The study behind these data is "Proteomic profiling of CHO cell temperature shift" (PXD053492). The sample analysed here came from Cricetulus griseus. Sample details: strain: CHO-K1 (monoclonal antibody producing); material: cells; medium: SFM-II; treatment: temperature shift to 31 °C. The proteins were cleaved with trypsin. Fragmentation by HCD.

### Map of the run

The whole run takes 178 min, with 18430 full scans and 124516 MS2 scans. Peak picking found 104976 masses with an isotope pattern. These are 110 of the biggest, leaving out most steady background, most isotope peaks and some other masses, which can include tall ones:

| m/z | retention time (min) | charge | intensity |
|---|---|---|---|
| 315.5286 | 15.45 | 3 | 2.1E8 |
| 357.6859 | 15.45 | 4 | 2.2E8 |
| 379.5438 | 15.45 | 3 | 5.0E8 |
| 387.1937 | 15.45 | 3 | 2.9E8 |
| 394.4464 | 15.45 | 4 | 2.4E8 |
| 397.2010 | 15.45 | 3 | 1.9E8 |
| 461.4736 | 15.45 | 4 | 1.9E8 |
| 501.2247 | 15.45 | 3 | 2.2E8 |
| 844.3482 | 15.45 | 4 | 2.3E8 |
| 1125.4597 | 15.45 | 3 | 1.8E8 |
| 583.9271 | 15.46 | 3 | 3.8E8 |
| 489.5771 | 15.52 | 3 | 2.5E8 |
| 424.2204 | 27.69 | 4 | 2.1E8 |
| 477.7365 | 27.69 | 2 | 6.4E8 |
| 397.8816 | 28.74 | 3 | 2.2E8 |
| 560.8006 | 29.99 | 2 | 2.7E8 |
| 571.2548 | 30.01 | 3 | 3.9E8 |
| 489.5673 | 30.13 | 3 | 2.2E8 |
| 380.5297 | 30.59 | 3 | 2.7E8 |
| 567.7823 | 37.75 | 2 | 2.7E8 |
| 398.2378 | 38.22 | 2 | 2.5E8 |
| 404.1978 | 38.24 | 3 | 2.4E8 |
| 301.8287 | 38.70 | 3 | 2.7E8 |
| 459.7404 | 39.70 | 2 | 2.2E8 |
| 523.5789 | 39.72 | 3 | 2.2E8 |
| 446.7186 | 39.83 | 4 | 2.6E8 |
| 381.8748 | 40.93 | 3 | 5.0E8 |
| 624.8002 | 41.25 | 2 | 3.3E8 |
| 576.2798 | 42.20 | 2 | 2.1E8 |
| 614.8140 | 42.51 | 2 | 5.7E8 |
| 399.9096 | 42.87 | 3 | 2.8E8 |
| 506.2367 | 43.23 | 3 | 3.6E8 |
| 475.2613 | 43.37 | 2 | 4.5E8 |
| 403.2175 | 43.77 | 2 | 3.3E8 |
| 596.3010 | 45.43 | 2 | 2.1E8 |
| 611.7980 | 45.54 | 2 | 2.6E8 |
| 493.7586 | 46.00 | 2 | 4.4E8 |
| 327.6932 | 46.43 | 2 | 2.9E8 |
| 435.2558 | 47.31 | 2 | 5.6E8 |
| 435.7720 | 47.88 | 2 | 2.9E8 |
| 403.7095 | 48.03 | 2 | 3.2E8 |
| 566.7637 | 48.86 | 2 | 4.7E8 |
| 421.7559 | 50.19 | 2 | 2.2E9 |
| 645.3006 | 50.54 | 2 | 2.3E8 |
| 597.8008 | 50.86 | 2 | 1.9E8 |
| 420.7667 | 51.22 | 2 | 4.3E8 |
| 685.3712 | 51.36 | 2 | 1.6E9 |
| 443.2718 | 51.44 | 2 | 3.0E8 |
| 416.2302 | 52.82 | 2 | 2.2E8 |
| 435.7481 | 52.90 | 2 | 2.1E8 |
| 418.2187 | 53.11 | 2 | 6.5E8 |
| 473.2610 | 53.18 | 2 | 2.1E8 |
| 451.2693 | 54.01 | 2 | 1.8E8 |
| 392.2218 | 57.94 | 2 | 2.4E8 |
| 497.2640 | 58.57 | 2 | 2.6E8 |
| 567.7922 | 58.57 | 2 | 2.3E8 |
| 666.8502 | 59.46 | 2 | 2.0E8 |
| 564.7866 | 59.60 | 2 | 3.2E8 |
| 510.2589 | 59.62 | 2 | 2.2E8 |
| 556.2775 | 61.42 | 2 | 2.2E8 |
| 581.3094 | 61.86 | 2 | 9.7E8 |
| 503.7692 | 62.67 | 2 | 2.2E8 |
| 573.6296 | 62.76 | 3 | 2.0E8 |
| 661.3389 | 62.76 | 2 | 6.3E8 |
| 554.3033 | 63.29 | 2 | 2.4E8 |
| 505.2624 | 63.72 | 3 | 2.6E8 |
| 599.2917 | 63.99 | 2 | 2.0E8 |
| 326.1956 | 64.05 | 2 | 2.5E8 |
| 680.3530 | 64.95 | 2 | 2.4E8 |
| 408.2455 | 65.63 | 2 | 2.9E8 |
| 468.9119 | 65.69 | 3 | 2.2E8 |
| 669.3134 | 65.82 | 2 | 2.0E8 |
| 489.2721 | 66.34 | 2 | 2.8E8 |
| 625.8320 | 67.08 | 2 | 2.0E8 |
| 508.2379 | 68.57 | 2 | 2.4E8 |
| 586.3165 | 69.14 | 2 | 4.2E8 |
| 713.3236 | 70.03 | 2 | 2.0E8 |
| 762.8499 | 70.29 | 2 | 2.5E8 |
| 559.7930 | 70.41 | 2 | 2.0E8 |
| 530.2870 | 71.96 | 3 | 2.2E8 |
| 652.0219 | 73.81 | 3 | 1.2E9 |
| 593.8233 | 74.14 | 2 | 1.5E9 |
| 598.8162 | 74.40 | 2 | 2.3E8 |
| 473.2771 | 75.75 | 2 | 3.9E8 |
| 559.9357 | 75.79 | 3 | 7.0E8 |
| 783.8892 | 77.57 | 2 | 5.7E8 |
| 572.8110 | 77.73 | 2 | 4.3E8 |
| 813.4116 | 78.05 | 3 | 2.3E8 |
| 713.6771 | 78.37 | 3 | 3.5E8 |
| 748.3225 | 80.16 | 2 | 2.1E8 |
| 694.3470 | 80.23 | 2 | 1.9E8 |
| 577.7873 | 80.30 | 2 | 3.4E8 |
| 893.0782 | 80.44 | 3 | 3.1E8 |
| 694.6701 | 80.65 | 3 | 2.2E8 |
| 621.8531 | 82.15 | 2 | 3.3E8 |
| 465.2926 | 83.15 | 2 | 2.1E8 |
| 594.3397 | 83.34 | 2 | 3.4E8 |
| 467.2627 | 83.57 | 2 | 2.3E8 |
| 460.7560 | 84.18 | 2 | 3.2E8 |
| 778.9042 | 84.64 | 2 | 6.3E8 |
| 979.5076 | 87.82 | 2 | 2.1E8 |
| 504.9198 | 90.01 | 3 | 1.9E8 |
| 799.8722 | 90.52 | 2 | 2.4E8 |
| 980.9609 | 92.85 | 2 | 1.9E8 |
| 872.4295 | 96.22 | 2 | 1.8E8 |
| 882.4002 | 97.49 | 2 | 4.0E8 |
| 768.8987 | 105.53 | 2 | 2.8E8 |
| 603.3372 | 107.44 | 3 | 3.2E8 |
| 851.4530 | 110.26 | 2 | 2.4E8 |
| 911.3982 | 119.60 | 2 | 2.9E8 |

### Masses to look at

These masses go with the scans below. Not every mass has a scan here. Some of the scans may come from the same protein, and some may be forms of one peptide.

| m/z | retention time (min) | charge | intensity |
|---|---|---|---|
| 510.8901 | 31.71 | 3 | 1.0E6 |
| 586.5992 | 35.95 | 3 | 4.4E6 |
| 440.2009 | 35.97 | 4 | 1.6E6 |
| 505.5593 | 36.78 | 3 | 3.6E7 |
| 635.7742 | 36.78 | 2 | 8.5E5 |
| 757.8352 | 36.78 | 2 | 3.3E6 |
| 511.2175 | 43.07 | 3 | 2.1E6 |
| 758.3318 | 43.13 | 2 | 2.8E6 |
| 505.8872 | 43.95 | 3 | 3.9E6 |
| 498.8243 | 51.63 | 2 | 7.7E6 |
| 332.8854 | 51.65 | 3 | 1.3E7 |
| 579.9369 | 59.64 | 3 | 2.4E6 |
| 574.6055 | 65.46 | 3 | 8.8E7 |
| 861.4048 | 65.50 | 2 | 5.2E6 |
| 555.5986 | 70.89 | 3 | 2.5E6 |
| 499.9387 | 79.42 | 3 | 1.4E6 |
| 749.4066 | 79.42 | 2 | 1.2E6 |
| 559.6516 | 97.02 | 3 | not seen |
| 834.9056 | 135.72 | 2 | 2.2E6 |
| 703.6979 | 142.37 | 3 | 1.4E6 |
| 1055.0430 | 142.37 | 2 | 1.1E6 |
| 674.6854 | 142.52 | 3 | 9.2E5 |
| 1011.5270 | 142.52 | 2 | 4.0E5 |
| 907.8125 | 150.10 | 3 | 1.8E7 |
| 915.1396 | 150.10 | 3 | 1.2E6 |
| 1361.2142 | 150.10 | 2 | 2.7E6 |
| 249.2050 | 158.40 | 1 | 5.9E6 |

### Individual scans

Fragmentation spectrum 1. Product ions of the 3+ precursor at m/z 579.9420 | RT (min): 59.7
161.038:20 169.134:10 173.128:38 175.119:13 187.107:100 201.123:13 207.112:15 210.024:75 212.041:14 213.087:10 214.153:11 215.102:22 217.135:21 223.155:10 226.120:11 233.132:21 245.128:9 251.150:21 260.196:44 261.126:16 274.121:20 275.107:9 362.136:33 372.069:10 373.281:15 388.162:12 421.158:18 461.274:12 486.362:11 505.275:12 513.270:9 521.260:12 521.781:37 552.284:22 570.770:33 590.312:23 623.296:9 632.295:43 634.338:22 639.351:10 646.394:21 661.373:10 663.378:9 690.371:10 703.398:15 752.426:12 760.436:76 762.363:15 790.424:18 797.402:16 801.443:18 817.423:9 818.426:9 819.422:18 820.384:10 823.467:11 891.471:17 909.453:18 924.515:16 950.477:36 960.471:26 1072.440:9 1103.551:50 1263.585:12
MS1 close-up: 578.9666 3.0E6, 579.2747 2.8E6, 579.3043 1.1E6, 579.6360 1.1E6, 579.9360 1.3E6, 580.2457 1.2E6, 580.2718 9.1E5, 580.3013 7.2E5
Shortlist:
1. DVM[+15.9949]IC[+57.0215]PDTSLEDAKK (high)
Fragment annotation: 187.11 a2 | 215.10 b2 | 362.14 b3 | 421.16 M[+15.9949]IC[+57.0215] internal | 461.27 y4 | 552.28 y10^2 | 590.31 y5 | 623.30 y11-H2O^2 | 632.30 y11^2 | 703.40 y6 | 762.36 y13^2 | 790.42 y7 | 891.47 y8 | 1103.55 y10 | 1263.59 y11

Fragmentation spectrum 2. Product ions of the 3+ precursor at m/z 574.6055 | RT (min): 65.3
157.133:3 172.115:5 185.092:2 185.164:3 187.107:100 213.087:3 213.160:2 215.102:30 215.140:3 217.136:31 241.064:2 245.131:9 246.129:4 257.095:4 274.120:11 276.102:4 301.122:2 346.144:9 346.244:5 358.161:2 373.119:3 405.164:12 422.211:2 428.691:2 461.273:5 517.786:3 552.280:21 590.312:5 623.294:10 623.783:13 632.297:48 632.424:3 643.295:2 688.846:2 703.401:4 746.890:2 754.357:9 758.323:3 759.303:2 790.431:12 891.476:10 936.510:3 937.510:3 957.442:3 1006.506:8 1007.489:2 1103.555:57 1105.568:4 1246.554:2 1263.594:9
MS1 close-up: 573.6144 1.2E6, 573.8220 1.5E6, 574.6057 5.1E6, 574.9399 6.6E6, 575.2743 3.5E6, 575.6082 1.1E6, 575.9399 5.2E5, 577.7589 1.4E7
Relative to scan 1, the neutral mass is about 16.01 Da lighter. The peaks in common include that scan's y5, y6, y7, y8, y10, y10^2, y11 and y11^2. Moved by the same mass, divided by the ion's charge: scan 1's y13^2 to 754.36.
Shortlist:
1. DVMIC[+57.0215]PDTSLEDAKK (very high)
Fragment annotation: 185.09 PD-CO internal | 187.11 a2 | 213.09 PD internal | 215.10 b2 | 217.14 MI-CO internal | 245.13 MI internal | 246.13 IC[+57.0215]-CO internal | 274.12 IC[+57.0215] internal | 346.14 b3 | 346.24 y3 | 358.16 LED internal | 373.12 C[+57.0215]PD internal | 405.16 MIC[+57.0215] internal | 461.27 y4 | 552.28 y10^2 | 590.31 y5 | 623.29 y11-H2O^2 | 623.78 y11-NH3^2 | 632.30 y11^2 | 643.30 PDTSLE internal | 688.85 y12^2 | 703.40 y6 | 754.36 y13^2 | 790.43 y7 | 891.48 y8 | 1006.51 y9 | 1103.56 y10 | 1246.55 y11-NH3 | 1263.59 y11

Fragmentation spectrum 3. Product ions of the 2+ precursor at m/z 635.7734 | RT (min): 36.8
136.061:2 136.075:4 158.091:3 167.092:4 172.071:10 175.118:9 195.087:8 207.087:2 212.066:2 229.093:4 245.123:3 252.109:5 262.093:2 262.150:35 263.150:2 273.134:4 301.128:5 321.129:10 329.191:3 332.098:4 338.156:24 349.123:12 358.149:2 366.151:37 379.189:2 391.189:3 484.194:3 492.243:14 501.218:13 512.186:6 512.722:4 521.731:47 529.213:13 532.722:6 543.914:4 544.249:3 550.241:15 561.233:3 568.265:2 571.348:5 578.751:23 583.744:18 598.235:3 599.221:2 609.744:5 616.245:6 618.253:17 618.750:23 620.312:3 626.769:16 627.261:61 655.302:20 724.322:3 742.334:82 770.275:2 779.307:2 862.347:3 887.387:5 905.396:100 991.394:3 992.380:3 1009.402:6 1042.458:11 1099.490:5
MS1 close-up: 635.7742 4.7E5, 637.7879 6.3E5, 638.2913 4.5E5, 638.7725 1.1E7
Shortlist:
1. NGGHYSYTESR (very high)
Fragment annotation: 136.08 imm. Y | 158.09 y1-NH3 | 167.09 GH-CO internal | 172.07 b2 | 175.12 y1 | 195.09 GH internal | 212.07 b3-NH3 | 229.09 b3 | 245.12 y2-NH3 | 252.11 GGH internal | 262.15 y2 | 273.13 HY-CO internal | 301.13 HY internal | 338.16 a4 | 349.12 b4-NH3 | 358.15 GHY internal | 366.15 b4 | 391.19 y3 | 492.24 y4 | 501.22 a5 | 512.19 b5-NH3 | 512.72 y8-H2O^2 | 521.73 y8^2 | 529.21 b5 | 550.24 y9^2 | 578.75 y10^2 | 598.24 b6-H2O | 599.22 b6-NH3 | 616.25 b6 | 626.77 parent-H2O^2 | 627.26 parent-NH3^2 | 655.30 y5 | 724.32 y6-H2O | 742.33 y6 | 779.31 b7 | 862.35 b8-H2O | 887.39 y7-H2O | 905.40 y7 | 991.39 b9-H2O | 1009.40 b9 | 1042.46 y8

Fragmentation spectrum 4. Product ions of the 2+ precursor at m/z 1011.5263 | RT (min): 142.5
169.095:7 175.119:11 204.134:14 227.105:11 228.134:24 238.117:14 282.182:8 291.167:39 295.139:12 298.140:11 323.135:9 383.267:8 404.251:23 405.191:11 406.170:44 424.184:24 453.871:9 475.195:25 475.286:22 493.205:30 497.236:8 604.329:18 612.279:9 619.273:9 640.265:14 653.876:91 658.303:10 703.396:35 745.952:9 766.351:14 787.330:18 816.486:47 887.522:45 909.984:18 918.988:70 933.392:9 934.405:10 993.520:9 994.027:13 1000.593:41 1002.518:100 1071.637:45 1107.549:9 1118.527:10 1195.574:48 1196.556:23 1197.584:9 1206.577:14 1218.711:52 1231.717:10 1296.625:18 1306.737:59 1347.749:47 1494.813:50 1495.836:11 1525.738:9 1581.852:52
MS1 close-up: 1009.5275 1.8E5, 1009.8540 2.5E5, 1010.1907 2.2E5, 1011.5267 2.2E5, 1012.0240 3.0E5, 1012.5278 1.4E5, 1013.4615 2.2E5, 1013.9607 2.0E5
Shortlist:
1. QGPGTSFEFALAIVEALSGK (very high)
Fragment annotation: 204.13 y2 | 291.17 y3 | 323.14 b4-NH3 | 404.25 y4 | 424.18 b5-NH3 | 475.29 y5 | 604.33 y6 | 619.27 PGTSFE internal | 703.40 y7 | 787.33 b8-NH3 | 816.49 y8 | 887.52 y9 | 909.98 y18-H2O^2 | 918.99 y18^2 | 1000.59 y10 | 1002.52 parent-H2O^2 | 1071.64 y11 | 1206.58 b12 | 1218.71 y12 | 1347.75 y13 | 1494.81 y14 | 1581.85 y15

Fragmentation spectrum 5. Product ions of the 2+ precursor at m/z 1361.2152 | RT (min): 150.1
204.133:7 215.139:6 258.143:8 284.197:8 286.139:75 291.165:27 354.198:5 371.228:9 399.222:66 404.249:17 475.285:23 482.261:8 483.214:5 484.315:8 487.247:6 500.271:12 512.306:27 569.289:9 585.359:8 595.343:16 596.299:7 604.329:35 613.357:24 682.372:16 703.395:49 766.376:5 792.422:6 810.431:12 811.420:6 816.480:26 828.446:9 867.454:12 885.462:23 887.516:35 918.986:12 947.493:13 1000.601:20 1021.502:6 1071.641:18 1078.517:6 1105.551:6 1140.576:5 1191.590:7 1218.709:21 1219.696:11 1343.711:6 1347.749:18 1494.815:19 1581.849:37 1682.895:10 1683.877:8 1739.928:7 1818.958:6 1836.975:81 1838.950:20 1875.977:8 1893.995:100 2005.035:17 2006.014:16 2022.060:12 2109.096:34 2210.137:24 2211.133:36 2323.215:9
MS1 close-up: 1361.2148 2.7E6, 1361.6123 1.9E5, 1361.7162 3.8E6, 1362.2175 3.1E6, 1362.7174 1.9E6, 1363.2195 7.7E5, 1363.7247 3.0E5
Relative to scan 4, the neutral mass is about 699.38 Da heavier. Shared peaks include that scan's y9, y10, y11, y12, y13, y14, y15 and y18^2.
Shortlist:
1. DGLILTSQGPGTSFEFALAIVEALSGK (very high)
Fragment annotation: 204.13 y2 | 215.14 LT internal | 258.14 a3 | 284.20 GLI internal | 286.14 b3 | 291.17 y3 | 371.23 a4 | 399.22 b4 | 404.25 y4 | 475.29 y5 | 484.32 a5 | 512.31 b5 | 585.36 a6 | 595.34 b6-H2O | 604.33 y6 | 613.36 b6 | 682.37 b7-H2O | 703.40 y7 | 810.43 b8-H2O | 811.42 b8-NH3 | 816.48 y8 | 828.45 b8 | 867.45 b9-H2O | 885.46 b9 | 887.52 y9 | 918.99 y18^2 | 947.49 y19^2 | 1000.60 y10 | 1071.64 y11 | 1140.58 b12 | 1218.71 y12 | 1347.75 y13 | 1494.82 y14 | 1581.85 y15 | 1682.90 y16 | 1739.93 y17 | 1818.96 y18-H2O | 1836.98 y18 | 1875.98 y19-H2O | 1894.00 y19 | 2005.04 y20-NH3 | 2022.06 y20 | 2109.10 y21 | 2210.14 y22 | 2211.13 y22 isotope | 2323.22 y23

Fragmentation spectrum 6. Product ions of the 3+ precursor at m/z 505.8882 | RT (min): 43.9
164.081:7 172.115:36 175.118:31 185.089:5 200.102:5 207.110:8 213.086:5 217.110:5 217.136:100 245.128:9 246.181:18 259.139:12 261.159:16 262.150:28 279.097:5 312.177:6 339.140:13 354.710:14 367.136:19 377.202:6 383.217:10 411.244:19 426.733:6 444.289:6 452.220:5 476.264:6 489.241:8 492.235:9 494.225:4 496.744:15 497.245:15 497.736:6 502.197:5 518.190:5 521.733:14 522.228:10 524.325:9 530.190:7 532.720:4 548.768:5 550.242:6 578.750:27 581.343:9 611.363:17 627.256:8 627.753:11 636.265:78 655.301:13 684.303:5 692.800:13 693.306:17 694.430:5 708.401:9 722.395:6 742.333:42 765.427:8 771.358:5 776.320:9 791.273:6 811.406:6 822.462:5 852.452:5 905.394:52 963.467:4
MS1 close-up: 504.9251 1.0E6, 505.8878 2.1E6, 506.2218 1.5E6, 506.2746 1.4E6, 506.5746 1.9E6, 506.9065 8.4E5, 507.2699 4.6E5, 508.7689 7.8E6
Compared with scan 3, this peptide measures about 245.11 Da heavier. Recurring here: that scan's y2, y4, y5, y6, y7, y8^2, y9^2 and y10^2.
Shortlist:
1. MIN[+0.9840]GGHYSYTESR (very high)
Fragment annotation: 175.12 y1 | 217.14 a2 | 245.13 b2 | 262.15 y2 | 367.14 N[+0.9840]GGH internal | 492.24 y4 | 521.73 y8^2 | 550.24 y9^2 | 578.75 y10^2 | 627.26 y11-H2O^2 | 627.75 b11^2 | 636.27 y11^2 | 655.30 y5 | 692.80 y12^2 | 693.31 y12^2 isotope | 742.33 y6 | 905.39 y7

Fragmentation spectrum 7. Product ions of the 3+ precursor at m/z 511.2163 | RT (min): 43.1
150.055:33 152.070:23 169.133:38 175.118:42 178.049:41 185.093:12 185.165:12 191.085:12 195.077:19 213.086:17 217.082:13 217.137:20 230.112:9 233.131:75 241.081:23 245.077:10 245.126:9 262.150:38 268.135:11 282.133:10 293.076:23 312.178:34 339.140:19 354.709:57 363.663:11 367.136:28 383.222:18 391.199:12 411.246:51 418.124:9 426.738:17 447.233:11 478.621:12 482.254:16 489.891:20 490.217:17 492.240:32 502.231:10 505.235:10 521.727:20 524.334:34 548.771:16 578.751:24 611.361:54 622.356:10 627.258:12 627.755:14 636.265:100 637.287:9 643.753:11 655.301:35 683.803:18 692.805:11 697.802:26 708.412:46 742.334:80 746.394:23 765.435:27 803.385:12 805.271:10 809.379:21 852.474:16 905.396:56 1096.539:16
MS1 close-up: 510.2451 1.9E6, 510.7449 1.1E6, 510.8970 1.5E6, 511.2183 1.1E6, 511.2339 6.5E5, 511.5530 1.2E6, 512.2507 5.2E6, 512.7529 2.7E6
Compared with scan 6, the neutral mass is about 15.98 Da heavier. Recurring here: scan 6's y4, y5, y6, y7, y8^2, y10^2, y11^2 and y12^2.
Shortlist:
1. M[+15.9949]IN[+0.9840]GGHYSYTESR (very high)
Fragment annotation: 175.12 y1 | 233.13 a2 | 245.13 y2-NH3 | 262.15 y2 | 367.14 N[+0.9840]GGH internal | 492.24 y4 | 521.73 y8^2 | 578.75 y10^2 | 627.26 b6 | 627.76 y11-NH3^2 | 636.27 y11^2 | 637.29 y5-H2O | 655.30 y5 | 683.80 y12-H2O^2 | 692.81 y12^2 | 742.33 y6 | 905.40 y7

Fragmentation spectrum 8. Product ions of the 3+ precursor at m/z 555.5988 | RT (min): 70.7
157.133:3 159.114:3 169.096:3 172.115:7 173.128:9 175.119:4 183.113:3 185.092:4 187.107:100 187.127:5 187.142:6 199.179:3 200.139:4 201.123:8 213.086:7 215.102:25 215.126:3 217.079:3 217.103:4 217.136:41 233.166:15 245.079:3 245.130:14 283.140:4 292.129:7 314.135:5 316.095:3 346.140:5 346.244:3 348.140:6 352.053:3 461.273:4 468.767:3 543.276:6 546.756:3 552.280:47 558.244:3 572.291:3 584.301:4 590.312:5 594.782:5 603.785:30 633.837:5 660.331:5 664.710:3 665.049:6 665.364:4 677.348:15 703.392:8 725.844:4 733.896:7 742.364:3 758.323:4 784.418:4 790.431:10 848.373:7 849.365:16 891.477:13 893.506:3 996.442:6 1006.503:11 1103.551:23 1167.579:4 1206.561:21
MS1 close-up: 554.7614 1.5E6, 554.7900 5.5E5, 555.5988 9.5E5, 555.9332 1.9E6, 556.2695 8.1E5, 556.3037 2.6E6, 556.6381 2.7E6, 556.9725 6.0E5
Relative to scan 2, the neutral mass is about 57.02 Da lighter. Recurring here: scan 2's y4, y5, y6, y7, y8, y9, y10 and y10^2. Shifted by that mass, divided by the ion's charge: scan 2's y11 to 1206.56, y11^2 to 603.79, y12^2 to 660.33, y13^2 to 725.84.
Shortlist:
1. DVMICPDTSLEDAKK (very high)
Fragment annotation: 173.13 SL-CO internal | 183.11 SL-H2O internal | 185.09 PD-CO internal | 187.11 a2 | 200.14 AK internal | 201.12 SL internal | 213.09 PD internal | 215.10 b2 | 217.14 MI-CO internal | 245.13 MI internal | 314.14 PDT internal | 316.10 CPD internal | 346.14 b3 | 346.24 y3 | 348.14 MIC internal | 461.27 y4 | 543.28 y10-H2O^2 | 552.28 y10^2 | 590.31 y5 | 594.78 y11-H2O^2 | 603.79 y11^2 | 660.33 y12^2 | 703.39 y6 | 725.84 y13^2 | 790.43 y7 | 891.48 y8 | 1006.50 y9 | 1103.55 y10 | 1206.56 y11

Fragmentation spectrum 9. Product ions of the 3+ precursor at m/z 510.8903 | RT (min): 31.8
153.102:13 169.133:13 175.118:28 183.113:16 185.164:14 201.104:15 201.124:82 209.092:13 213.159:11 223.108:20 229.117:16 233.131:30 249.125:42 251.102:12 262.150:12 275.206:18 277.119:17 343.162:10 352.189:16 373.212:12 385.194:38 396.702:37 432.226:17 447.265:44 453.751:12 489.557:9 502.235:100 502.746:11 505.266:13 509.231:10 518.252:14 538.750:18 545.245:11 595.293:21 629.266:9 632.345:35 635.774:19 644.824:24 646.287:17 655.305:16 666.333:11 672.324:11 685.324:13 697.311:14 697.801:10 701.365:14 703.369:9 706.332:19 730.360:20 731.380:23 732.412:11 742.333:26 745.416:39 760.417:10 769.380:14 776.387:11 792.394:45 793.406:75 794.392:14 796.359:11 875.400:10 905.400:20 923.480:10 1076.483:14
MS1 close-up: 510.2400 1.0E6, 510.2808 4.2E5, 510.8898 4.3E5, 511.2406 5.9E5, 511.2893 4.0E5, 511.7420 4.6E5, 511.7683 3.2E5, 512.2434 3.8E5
Against scan 7, the neutral mass is about 0.98 Da lighter. The peaks in common include scan 7's y1, y2, y5, y6 and y7. Shifted by that mass, divided by the ion's charge: scan 7's y11^2 to 635.77.
Shortlist:
1. M[+15.9949]INGGHYSYTESR (high)
Fragment annotation: 175.12 y1 | 233.13 a2 | 262.15 y2 | 489.56 parent-CH4SO^3 | 635.77 y11^2 | 655.31 y5 | 742.33 y6 | 905.40 y7 | 1076.48 b10-CH4SO

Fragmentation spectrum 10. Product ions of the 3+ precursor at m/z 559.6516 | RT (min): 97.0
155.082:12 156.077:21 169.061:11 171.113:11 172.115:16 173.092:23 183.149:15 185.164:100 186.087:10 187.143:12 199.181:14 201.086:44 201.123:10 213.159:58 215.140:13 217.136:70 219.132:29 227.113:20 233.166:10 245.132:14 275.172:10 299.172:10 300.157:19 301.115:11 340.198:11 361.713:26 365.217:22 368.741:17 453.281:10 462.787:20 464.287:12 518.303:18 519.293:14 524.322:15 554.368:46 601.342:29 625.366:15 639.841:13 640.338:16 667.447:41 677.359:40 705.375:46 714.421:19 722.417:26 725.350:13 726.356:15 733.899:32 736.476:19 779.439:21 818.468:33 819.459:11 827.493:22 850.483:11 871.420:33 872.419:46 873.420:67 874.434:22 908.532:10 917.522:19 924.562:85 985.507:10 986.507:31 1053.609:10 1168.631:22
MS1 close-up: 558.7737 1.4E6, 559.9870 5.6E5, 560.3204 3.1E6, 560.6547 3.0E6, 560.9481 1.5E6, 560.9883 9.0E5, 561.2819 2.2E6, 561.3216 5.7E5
Shortlist:
1. KGLIAAIC[+57.0215]AGPTALLAH (very high)
Fragment annotation: 156.08 y1 | 227.11 y2 | 233.17 b5-H2O^2 | 340.20 y3 | 361.71 y7^2 | 453.28 y4 | 524.32 y5 | 554.37 b6 | 625.37 y6 | 667.45 b7 | 722.42 y7 | 779.44 y8 | 850.48 y9

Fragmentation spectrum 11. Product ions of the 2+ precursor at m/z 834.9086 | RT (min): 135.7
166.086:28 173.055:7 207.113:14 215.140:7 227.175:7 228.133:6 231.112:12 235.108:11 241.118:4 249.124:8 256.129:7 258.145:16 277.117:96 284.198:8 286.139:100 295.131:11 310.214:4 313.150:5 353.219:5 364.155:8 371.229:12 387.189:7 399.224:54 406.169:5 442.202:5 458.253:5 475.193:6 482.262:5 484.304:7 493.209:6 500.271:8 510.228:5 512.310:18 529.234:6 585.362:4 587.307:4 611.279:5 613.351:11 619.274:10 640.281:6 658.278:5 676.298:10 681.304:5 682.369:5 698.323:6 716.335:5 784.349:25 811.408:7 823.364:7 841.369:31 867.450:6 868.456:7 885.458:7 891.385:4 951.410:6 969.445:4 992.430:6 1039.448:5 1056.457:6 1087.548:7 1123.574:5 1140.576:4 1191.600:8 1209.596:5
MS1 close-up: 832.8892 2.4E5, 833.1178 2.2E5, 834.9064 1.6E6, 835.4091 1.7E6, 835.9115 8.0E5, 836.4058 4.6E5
Relative to scan 5, this peptide measures about 1052.61 Da lighter. Shared peaks include scan 5's b3, b4, b5, b6, b9 and b12. Shifted by that mass: scan 5's y13 to 295.13 (y2 here), y14 to 442.20 (y3 here), y15 to 529.23 (y4 here), y18 to 784.35 (y7 here), y19 to 841.37 (y8 here).
Shortlist:
1. DGLILTSQGPGTSFEF (very high)
Fragment annotation: 166.09 y1 | 173.06 b2 | 207.11 SF-CO internal | 215.14 LT internal | 227.18 LI internal | 235.11 SF internal | 256.13 PGT internal | 258.15 a3 | 277.12 y2-H2O | 284.20 GLI internal | 286.14 b3 | 295.13 y2 | 313.15 GPGT internal | 371.23 a4 | 399.22 b4 | 442.20 y3 | 512.31 b5 | 529.23 y4 | 585.36 a6 | 613.35 b6 | 619.27 PGTSFE internal | 682.37 b7-H2O | 784.35 y7 | 811.41 b8-NH3 | 823.36 y8-H2O | 841.37 y8 | 867.45 b9-H2O | 868.46 b9-NH3 | 885.46 b9 | 951.41 y9-H2O | 969.45 y9 | 1039.45 y10-NH3 | 1056.46 y10 | 1123.57 b12-NH3 | 1140.58 b12 | 1209.60 b13-H2O

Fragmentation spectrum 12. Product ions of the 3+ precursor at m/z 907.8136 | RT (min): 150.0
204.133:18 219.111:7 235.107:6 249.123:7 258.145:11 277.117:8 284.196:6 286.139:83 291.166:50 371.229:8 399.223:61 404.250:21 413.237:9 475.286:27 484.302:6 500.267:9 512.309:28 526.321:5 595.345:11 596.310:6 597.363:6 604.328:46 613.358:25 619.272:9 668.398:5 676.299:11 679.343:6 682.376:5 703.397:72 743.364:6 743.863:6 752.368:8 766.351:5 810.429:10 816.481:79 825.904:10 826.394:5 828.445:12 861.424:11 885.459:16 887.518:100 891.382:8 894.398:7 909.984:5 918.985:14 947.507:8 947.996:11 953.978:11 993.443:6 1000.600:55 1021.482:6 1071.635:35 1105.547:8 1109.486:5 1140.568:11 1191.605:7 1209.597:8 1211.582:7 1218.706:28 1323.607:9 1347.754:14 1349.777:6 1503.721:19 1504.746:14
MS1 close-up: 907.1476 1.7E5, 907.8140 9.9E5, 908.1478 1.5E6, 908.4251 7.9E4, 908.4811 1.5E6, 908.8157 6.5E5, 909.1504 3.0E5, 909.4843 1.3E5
Same neutral mass as scan 5, in a different charge state and at about the same time. Shared peaks include that scan's y8, y9, y10, y11, y12, y13, y18^2 and y19^2.
Shortlist:
1. DGLILTSQGPGTSFEFALAIVEALSGK (very high)
Fragment annotation: 204.13 y2 | 219.11 FA internal | 235.11 SF internal | 249.12 FE-CO internal | 258.15 a3 | 277.12 FE internal | 284.20 GLI internal | 286.14 b3 | 291.17 y3 | 371.23 a4 | 399.22 b4 | 404.25 y4 | 413.24 AIVE internal | 475.29 y5 | 512.31 b5 | 595.35 b6-H2O | 604.33 y6 | 613.36 b6 | 619.27 PGTSFE internal | 682.38 b7-H2O | 703.40 y7 | 810.43 b8-H2O | 816.48 y8 | 828.45 b8 | 885.46 b9 | 887.52 y9 | 909.98 y18-H2O^2 | 918.99 y18^2 | 947.51 y19^2 | 1000.60 y10 | 1071.64 y11 | 1209.60 b13-H2O | 1218.71 y12 | 1347.75 y13 | 1503.72 b15

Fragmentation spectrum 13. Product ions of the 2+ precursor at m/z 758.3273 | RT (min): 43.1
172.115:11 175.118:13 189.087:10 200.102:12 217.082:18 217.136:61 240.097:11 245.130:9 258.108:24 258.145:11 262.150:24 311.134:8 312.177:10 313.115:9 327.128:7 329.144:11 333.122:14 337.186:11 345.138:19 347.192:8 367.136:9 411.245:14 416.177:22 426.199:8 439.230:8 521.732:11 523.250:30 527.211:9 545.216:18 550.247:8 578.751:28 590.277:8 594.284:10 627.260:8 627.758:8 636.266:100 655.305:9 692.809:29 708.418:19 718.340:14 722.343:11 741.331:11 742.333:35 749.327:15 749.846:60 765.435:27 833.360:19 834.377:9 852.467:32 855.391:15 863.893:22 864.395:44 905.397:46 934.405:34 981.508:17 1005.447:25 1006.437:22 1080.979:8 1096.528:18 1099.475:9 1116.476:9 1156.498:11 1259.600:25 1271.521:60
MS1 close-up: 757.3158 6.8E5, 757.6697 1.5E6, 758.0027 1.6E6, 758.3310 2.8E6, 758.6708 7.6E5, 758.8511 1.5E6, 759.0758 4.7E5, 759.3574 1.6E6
Same neutral mass as scan 6, in a different charge state. Recurring here: that scan's y5, y6, y7, y8^2, y9^2, y10^2, y11^2 and y12^2.
Shortlist:
1. MIN[+0.9840]GGHYSYTESR (very high)
Fragment annotation: 175.12 y1 | 217.14 a2 | 245.13 b2 | 262.15 y2 | 367.14 N[+0.9840]GGH internal | 521.73 y8^2 | 550.25 y9^2 | 578.75 y10^2 | 627.26 y11-H2O^2 | 627.76 b11^2 | 636.27 y11^2 | 655.31 y5 | 692.81 y12^2 | 742.33 y6 | 749.33 parent-H2O^2 | 905.40 y7 | 1099.48 y9 | 1156.50 y10 | 1271.52 y11

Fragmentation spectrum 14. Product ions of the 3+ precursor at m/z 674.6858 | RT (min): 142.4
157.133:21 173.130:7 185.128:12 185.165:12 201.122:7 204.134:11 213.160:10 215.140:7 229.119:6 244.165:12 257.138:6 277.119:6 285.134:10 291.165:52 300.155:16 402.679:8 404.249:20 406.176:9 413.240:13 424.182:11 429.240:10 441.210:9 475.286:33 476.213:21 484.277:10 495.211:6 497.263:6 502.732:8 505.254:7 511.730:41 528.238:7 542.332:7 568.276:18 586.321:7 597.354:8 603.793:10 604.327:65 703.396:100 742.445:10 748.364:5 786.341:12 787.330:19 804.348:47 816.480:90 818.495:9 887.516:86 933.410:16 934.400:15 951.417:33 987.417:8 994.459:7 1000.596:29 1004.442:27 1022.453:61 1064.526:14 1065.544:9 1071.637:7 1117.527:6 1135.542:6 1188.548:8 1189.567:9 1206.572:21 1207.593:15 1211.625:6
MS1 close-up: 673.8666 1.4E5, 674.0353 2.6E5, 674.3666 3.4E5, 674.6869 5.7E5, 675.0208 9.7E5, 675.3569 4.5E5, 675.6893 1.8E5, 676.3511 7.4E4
The same neutral mass as scan 4, at another charge and at about the same time. Shared peaks include that scan's y4, y5, y6, y7, y8, y9, y10 and y11.
Shortlist:
1. QGPGTSFEFALAIVEALSGK (very high)
Fragment annotation: 157.13 AL-CO internal | 173.13 LS-CO internal | 185.13 AL internal | 185.17 IV-CO internal | 201.12 LS internal | 204.13 y2 | 213.16 IV internal | 229.12 VE internal | 277.12 FE internal | 291.17 y3 | 300.16 VEA internal | 404.25 y4 | 413.24 AIVE internal | 424.18 b5-NH3 | 441.21 b5 | 475.29 y5 | 528.24 b6 | 586.32 y6-H2O | 604.33 y6 | 703.40 y7 | 786.34 b8-H2O | 787.33 b8-NH3 | 804.35 b8 | 816.48 y8 | 887.52 y9 | 933.41 b9-H2O | 951.42 b9 | 994.46 a10 | 1000.60 y10 | 1004.44 b10-H2O | 1022.45 b10 | 1071.64 y11 | 1117.53 b11-H2O | 1135.54 b11 | 1206.57 b12

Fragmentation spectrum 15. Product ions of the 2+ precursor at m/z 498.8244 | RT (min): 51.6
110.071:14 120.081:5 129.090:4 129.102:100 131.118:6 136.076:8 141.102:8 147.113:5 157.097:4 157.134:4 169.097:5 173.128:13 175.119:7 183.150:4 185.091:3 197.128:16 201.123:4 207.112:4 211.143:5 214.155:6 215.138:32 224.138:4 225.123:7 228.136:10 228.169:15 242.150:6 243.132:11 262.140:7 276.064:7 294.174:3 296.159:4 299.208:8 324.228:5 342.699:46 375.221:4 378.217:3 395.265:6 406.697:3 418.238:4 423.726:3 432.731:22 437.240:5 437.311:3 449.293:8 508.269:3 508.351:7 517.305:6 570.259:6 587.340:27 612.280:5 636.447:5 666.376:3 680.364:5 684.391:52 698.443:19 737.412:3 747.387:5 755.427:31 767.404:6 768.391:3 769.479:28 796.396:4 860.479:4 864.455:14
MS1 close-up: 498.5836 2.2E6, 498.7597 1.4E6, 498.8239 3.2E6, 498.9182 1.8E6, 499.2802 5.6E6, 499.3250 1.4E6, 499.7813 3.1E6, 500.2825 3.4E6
Shortlist:
1. VKAPLLLKD (high)
Fragment annotation: 211.14 b2-NH3 | 228.17 b2 | 262.14 y2 | 299.21 b3 | 375.22 y3 | 449.29 y8^2 | 698.44 y6 | 769.48 y7

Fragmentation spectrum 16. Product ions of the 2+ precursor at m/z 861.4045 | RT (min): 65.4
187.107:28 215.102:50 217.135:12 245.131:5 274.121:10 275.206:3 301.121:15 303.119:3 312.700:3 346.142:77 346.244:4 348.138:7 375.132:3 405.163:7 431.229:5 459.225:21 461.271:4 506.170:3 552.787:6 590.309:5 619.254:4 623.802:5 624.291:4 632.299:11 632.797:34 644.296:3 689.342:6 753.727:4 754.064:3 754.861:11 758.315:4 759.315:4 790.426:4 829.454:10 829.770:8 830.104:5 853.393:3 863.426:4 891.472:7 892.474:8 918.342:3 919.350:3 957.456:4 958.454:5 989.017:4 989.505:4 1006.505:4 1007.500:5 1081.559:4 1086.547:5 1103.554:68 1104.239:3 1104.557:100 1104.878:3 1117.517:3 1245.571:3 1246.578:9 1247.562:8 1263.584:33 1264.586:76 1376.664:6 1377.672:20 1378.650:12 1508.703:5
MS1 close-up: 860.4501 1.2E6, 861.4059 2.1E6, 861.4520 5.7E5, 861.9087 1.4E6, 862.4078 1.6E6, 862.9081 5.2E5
The same neutral mass as scan 2, in a different charge state and at about the same time. Shared peaks include scan 2's y4, y5, y7, y8, y9, y10, y11 and y11^2.
Shortlist:
1. DVMIC[+57.0215]PDTSLEDAKK (very high)
Fragment annotation: 187.11 a2 | 215.10 b2 | 217.14 MI-CO internal | 245.13 MI internal | 274.12 IC[+57.0215] internal | 275.21 y2 | 346.14 b3 | 346.24 y3 | 405.16 MIC[+57.0215] internal | 431.23 a4 | 459.23 b4 | 461.27 y4 | 590.31 y5 | 619.25 b5 | 632.30 y11^2 | 790.43 y7 | 891.47 y8 | 892.47 y8 isotope | 1006.51 y9 | 1007.50 y9 isotope | 1103.55 y10 | 1245.57 y11-H2O | 1263.58 y11 | 1376.66 y12

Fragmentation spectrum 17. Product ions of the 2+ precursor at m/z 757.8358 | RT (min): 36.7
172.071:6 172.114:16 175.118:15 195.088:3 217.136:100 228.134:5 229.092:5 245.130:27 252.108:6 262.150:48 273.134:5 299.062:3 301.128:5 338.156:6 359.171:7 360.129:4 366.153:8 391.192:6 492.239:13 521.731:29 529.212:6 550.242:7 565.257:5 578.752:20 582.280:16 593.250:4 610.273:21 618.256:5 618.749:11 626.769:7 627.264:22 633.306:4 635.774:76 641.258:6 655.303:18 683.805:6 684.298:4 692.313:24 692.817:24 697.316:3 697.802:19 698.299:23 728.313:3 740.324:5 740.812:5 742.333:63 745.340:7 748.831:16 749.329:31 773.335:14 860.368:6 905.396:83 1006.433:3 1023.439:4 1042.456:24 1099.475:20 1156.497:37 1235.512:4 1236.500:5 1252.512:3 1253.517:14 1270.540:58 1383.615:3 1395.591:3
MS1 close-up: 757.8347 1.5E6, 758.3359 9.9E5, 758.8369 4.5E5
Relative to scan 13, this peptide measures about 0.98 Da lighter. The peaks in common include that scan's y5, y6, y7, y8^2, y9, y9^2, y10 and y10^2. Shifted by that mass, divided by the ion's charge: that scan's b11^2 to 627.26, y11 to 1270.54, y11^2 to 635.77, y12^2 to 692.31.
Shortlist:
1. MINGGHYSYTESR (very high)
Fragment annotation: 172.07 NG internal | 175.12 y1 | 195.09 GH internal | 217.14 a2 | 228.13 IN internal | 229.09 NGG internal | 245.13 b2 | 252.11 GGH internal | 262.15 y2 | 273.13 HY-CO internal | 301.13 HY internal | 359.17 b3 | 366.15 NGGH internal | 391.19 y3 | 492.24 y4 | 521.73 y8^2 | 550.24 y9^2 | 578.75 y10^2 | 582.28 a6 | 593.25 b6-NH3 | 610.27 b6 | 618.26 b11-H2O^2 | 618.75 b11-NH3^2 | 626.77 y11-H2O^2 | 627.26 b11^2 | 635.77 y11^2 | 655.30 y5 | 683.81 y12-NH3^2 | 692.31 y12^2 | 692.82 y12^2 isotope | 742.33 y6 | 745.34 a7 | 748.83 parent-H2O^2 | 749.33 parent-NH3^2 | 773.34 b7 | 860.37 b8 | 905.40 y7 | 1023.44 b9 | 1042.46 y8 | 1099.48 y9 | 1156.50 y10 | 1235.51 b11-H2O | 1236.50 b11-NH3 | 1253.52 b11 | 1270.54 y11 | 1383.62 y12

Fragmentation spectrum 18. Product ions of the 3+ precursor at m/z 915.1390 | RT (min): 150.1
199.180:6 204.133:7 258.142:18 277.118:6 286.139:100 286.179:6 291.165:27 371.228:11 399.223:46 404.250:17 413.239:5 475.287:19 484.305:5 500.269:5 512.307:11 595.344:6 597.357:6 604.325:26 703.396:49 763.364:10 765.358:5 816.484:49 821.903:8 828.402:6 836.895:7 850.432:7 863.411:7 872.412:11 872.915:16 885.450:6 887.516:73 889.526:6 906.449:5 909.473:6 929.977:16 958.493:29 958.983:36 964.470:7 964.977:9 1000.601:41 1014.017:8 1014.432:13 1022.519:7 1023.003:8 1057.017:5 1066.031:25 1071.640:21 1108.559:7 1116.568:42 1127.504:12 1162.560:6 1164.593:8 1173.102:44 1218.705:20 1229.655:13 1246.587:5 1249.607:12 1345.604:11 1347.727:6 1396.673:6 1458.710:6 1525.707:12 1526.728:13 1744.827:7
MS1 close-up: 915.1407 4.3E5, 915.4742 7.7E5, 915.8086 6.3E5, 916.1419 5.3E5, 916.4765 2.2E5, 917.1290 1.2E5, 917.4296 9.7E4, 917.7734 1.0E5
Shortlist: none found

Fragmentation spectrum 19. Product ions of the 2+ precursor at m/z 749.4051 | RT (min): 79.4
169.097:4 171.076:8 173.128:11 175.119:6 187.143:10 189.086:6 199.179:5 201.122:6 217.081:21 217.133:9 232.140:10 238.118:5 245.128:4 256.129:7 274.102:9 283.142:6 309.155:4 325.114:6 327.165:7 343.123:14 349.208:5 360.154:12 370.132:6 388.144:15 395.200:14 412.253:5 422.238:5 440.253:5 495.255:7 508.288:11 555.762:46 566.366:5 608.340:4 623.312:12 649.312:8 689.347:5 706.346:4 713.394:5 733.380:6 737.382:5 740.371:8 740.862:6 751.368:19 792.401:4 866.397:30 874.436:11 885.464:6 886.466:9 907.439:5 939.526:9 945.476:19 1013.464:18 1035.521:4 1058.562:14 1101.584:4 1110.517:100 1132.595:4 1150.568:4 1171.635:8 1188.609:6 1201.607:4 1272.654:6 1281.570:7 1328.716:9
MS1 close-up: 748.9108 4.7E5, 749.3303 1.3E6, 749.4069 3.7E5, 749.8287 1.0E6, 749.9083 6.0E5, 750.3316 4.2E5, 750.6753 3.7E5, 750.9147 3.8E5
Shortlist:
1. GPTALLAHEIGFGSK (very high)
Fragment annotation: 238.12 b3-H2O | 256.13 b3 | 309.16 b4-H2O | 327.17 b4 | 412.25 a5 | 422.24 b5-H2O | 440.25 b5 | 495.26 y5 | 608.34 y6 | 737.38 y7 | 874.44 y8 | 945.48 y9 | 1058.56 y10 | 1171.64 y11

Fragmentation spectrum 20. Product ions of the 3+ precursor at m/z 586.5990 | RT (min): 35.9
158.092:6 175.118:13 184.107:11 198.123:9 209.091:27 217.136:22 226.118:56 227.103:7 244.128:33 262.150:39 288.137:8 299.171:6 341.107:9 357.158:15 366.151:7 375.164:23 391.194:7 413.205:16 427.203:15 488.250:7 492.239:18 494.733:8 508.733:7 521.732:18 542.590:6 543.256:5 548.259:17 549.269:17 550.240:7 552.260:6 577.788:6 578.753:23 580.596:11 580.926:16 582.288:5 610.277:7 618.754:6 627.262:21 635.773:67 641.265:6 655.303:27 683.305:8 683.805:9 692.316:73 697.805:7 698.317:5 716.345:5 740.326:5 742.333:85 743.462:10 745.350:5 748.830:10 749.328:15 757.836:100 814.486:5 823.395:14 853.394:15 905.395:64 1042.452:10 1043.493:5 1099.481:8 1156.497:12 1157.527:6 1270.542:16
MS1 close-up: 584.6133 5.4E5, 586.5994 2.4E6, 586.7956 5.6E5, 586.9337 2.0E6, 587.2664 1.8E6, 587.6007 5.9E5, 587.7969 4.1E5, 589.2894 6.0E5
Compared with scan 17, this peptide measures about 243.12 Da heavier. Recurring here: that scan's y8^2, y9, y9^2, y10, y10^2, y11, y11^2 and y12^2. Shifted by that mass, divided by the ion's charge: that scan's b2 to 488.25 (b4 here), b6 to 853.39 (b8 here), b11^2 to 748.83 (b13^2 here).
Shortlist:
1. DKMINGGHYSYTESR (very high)
Fragment annotation: 158.09 y1-NH3 | 175.12 y1 | 226.12 b2-H2O | 227.10 b2-NH3 | 244.13 b2 | 262.15 y2 | 357.16 b3-H2O | 366.15 NGGH internal | 375.16 b3 | 391.19 y3 | 427.20 b8^2 | 488.25 b4 | 492.24 y4 | 508.73 b9^2 | 521.73 y8^2 | 548.26 y14^3 | 550.24 y9^2 | 578.75 y10^2 | 580.60 parent-H2O^3 | 580.93 parent-NH3^3 | 627.26 y11-NH3^2 | 635.77 y11^2 | 655.30 y5 | 683.31 y12-H2O^2 | 683.81 y12-NH3^2 | 692.32 y12^2 | 716.35 b7 | 742.33 y6 | 748.83 b13^2 | 749.33 y13-NH3^2 | 757.84 y13^2 | 853.39 b8 | 905.40 y7 | 1042.45 y8 | 1099.48 y9 | 1156.50 y10 | 1270.54 y11

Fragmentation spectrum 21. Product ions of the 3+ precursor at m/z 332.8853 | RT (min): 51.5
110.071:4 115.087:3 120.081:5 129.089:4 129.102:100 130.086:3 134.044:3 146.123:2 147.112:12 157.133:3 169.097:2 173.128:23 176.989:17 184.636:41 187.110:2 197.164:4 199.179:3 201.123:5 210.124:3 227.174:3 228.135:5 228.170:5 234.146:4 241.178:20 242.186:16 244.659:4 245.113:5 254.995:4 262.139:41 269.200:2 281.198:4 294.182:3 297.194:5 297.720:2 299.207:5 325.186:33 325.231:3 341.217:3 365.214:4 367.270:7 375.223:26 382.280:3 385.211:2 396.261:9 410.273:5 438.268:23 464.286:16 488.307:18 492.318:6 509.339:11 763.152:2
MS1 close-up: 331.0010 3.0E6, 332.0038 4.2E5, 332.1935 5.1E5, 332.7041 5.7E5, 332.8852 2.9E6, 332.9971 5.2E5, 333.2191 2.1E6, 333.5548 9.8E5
The same neutral mass as scan 15, in a different charge state and at about the same time. Recurring here: scan 15's b2, b3, y2 and y3.
Shortlist:
1. VKAPLLLKD (very high)
Fragment annotation: 134.04 y1 | 228.17 b2 | 244.66 y4^2 | 245.11 y2-NH3 | 262.14 y2 | 281.20 b3-H2O | 297.19 KAP internal | 299.21 b3 | 375.22 y3 | 396.26 b4 | 410.27 KAPL internal | 488.31 y4 | 492.32 b5-NH3 | 509.34 b5

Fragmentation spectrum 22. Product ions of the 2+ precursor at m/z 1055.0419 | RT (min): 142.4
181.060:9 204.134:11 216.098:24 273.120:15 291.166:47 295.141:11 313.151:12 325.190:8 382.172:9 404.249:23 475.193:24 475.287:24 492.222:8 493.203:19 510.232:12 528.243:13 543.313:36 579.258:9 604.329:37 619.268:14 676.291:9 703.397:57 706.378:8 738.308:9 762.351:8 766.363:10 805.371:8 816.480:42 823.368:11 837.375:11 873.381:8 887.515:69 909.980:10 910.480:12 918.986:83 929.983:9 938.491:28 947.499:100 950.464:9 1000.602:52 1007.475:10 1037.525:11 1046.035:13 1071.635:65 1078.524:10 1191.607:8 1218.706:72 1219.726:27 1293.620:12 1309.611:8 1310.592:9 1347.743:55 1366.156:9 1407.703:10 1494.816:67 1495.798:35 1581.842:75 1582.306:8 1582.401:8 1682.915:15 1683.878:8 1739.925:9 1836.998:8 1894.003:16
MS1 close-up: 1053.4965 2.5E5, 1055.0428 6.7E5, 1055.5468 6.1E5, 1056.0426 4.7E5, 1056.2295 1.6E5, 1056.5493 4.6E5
Relative to scan 4, this peptide measures about 87.03 Da heavier. Recurring here: that scan's y9, y10, y11, y12, y13, y14, y15 and y18^2. Shifted by that mass: that scan's b12 to 1293.62 (b13 here).
Shortlist:
1. SQGPGTSFEFALAIVEALSGK (very high)
Fragment annotation: 204.13 y2 | 216.10 b2 | 273.12 b3 | 291.17 y3 | 313.15 GPGT internal | 404.25 y4 | 475.29 y5 | 510.23 b6-H2O | 528.24 b6 | 604.33 y6 | 619.27 PGTSFE internal | 703.40 y7 | 762.35 b8 | 816.48 y8 | 873.38 b9-H2O | 887.52 y9 | 909.98 y18-H2O^2 | 910.48 y18-NH3^2 | 918.99 y18^2 | 938.49 y19-H2O^2 | 947.50 y19^2 | 1000.60 y10 | 1046.04 parent-H2O^2 | 1071.64 y11 | 1218.71 y12 | 1293.62 b13 | 1347.74 y13 | 1494.82 y14 | 1581.84 y15 | 1682.92 y16 | 1739.93 y17 | 1837.00 y18 | 1894.00 y19

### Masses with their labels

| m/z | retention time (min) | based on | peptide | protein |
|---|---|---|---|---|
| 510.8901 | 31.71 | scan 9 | M[+15.9949]INGGHYSYTESR | Park7 |
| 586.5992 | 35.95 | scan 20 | DKMINGGHYSYTESR | Park7 |
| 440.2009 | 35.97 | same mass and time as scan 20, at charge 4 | DKMINGGHYSYTESR | Park7 |
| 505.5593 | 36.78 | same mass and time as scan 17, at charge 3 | MINGGHYSYTESR | Park7 |
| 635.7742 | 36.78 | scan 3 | NGGHYSYTESR | Park7 |
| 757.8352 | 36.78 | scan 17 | MINGGHYSYTESR | Park7 |
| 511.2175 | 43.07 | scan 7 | M[+15.9949]IN[+0.9840]GGHYSYTESR | Park7 |
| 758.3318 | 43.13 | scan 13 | MIN[+0.9840]GGHYSYTESR | Park7 |
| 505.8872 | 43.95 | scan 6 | MIN[+0.9840]GGHYSYTESR | Park7 |
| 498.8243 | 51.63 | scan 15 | VKAPLLLKD | Park7 |
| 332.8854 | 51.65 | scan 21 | VKAPLLLKD | Park7 |
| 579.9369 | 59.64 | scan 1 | DVM[+15.9949]IC[+57.0215]PDTSLEDAKK | Park7 |
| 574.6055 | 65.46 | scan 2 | DVMIC[+57.0215]PDTSLEDAKK | Park7 |
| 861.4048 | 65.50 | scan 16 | DVMIC[+57.0215]PDTSLEDAKK | Park7 |
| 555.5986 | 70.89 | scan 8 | DVMICPDTSLEDAKK | Park7 |
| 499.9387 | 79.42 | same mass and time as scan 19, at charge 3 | GPTALLAHEIGFGSK | Park7 |
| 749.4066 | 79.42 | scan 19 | GPTALLAHEIGFGSK | Park7 |
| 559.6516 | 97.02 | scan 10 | KGLIAAIC[+57.0215]AGPTALLAH | Park7 |
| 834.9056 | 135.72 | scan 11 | DGLILTSQGPGTSFEF | Park7 |
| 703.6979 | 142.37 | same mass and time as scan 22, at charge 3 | SQGPGTSFEFALAIVEALSGK | Park7 |
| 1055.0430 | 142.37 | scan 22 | SQGPGTSFEFALAIVEALSGK | Park7 |
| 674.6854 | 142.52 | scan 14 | QGPGTSFEFALAIVEALSGK | Park7 |
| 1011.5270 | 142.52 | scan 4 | QGPGTSFEFALAIVEALSGK | Park7 |
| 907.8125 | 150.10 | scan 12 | DGLILTSQGPGTSFEFALAIVEALSGK | Park7 |
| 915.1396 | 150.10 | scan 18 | not assigned | - |
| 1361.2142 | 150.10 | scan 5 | DGLILTSQGPGTSFEFALAIVEALSGK | Park7 |
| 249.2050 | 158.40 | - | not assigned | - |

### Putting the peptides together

- Scans 1, 2, 3, 4, 5, 6, 7, 8, 9, 10, 11, 12, 13, 14, 15, 16, 17, 19, 20, 21 and 22: 11 peptides of protein deglycase (Park7, G3IEU2). These scans cover residues 49-63, 99-122, 131-145, 149-175 and 181-189 of its 189 residues.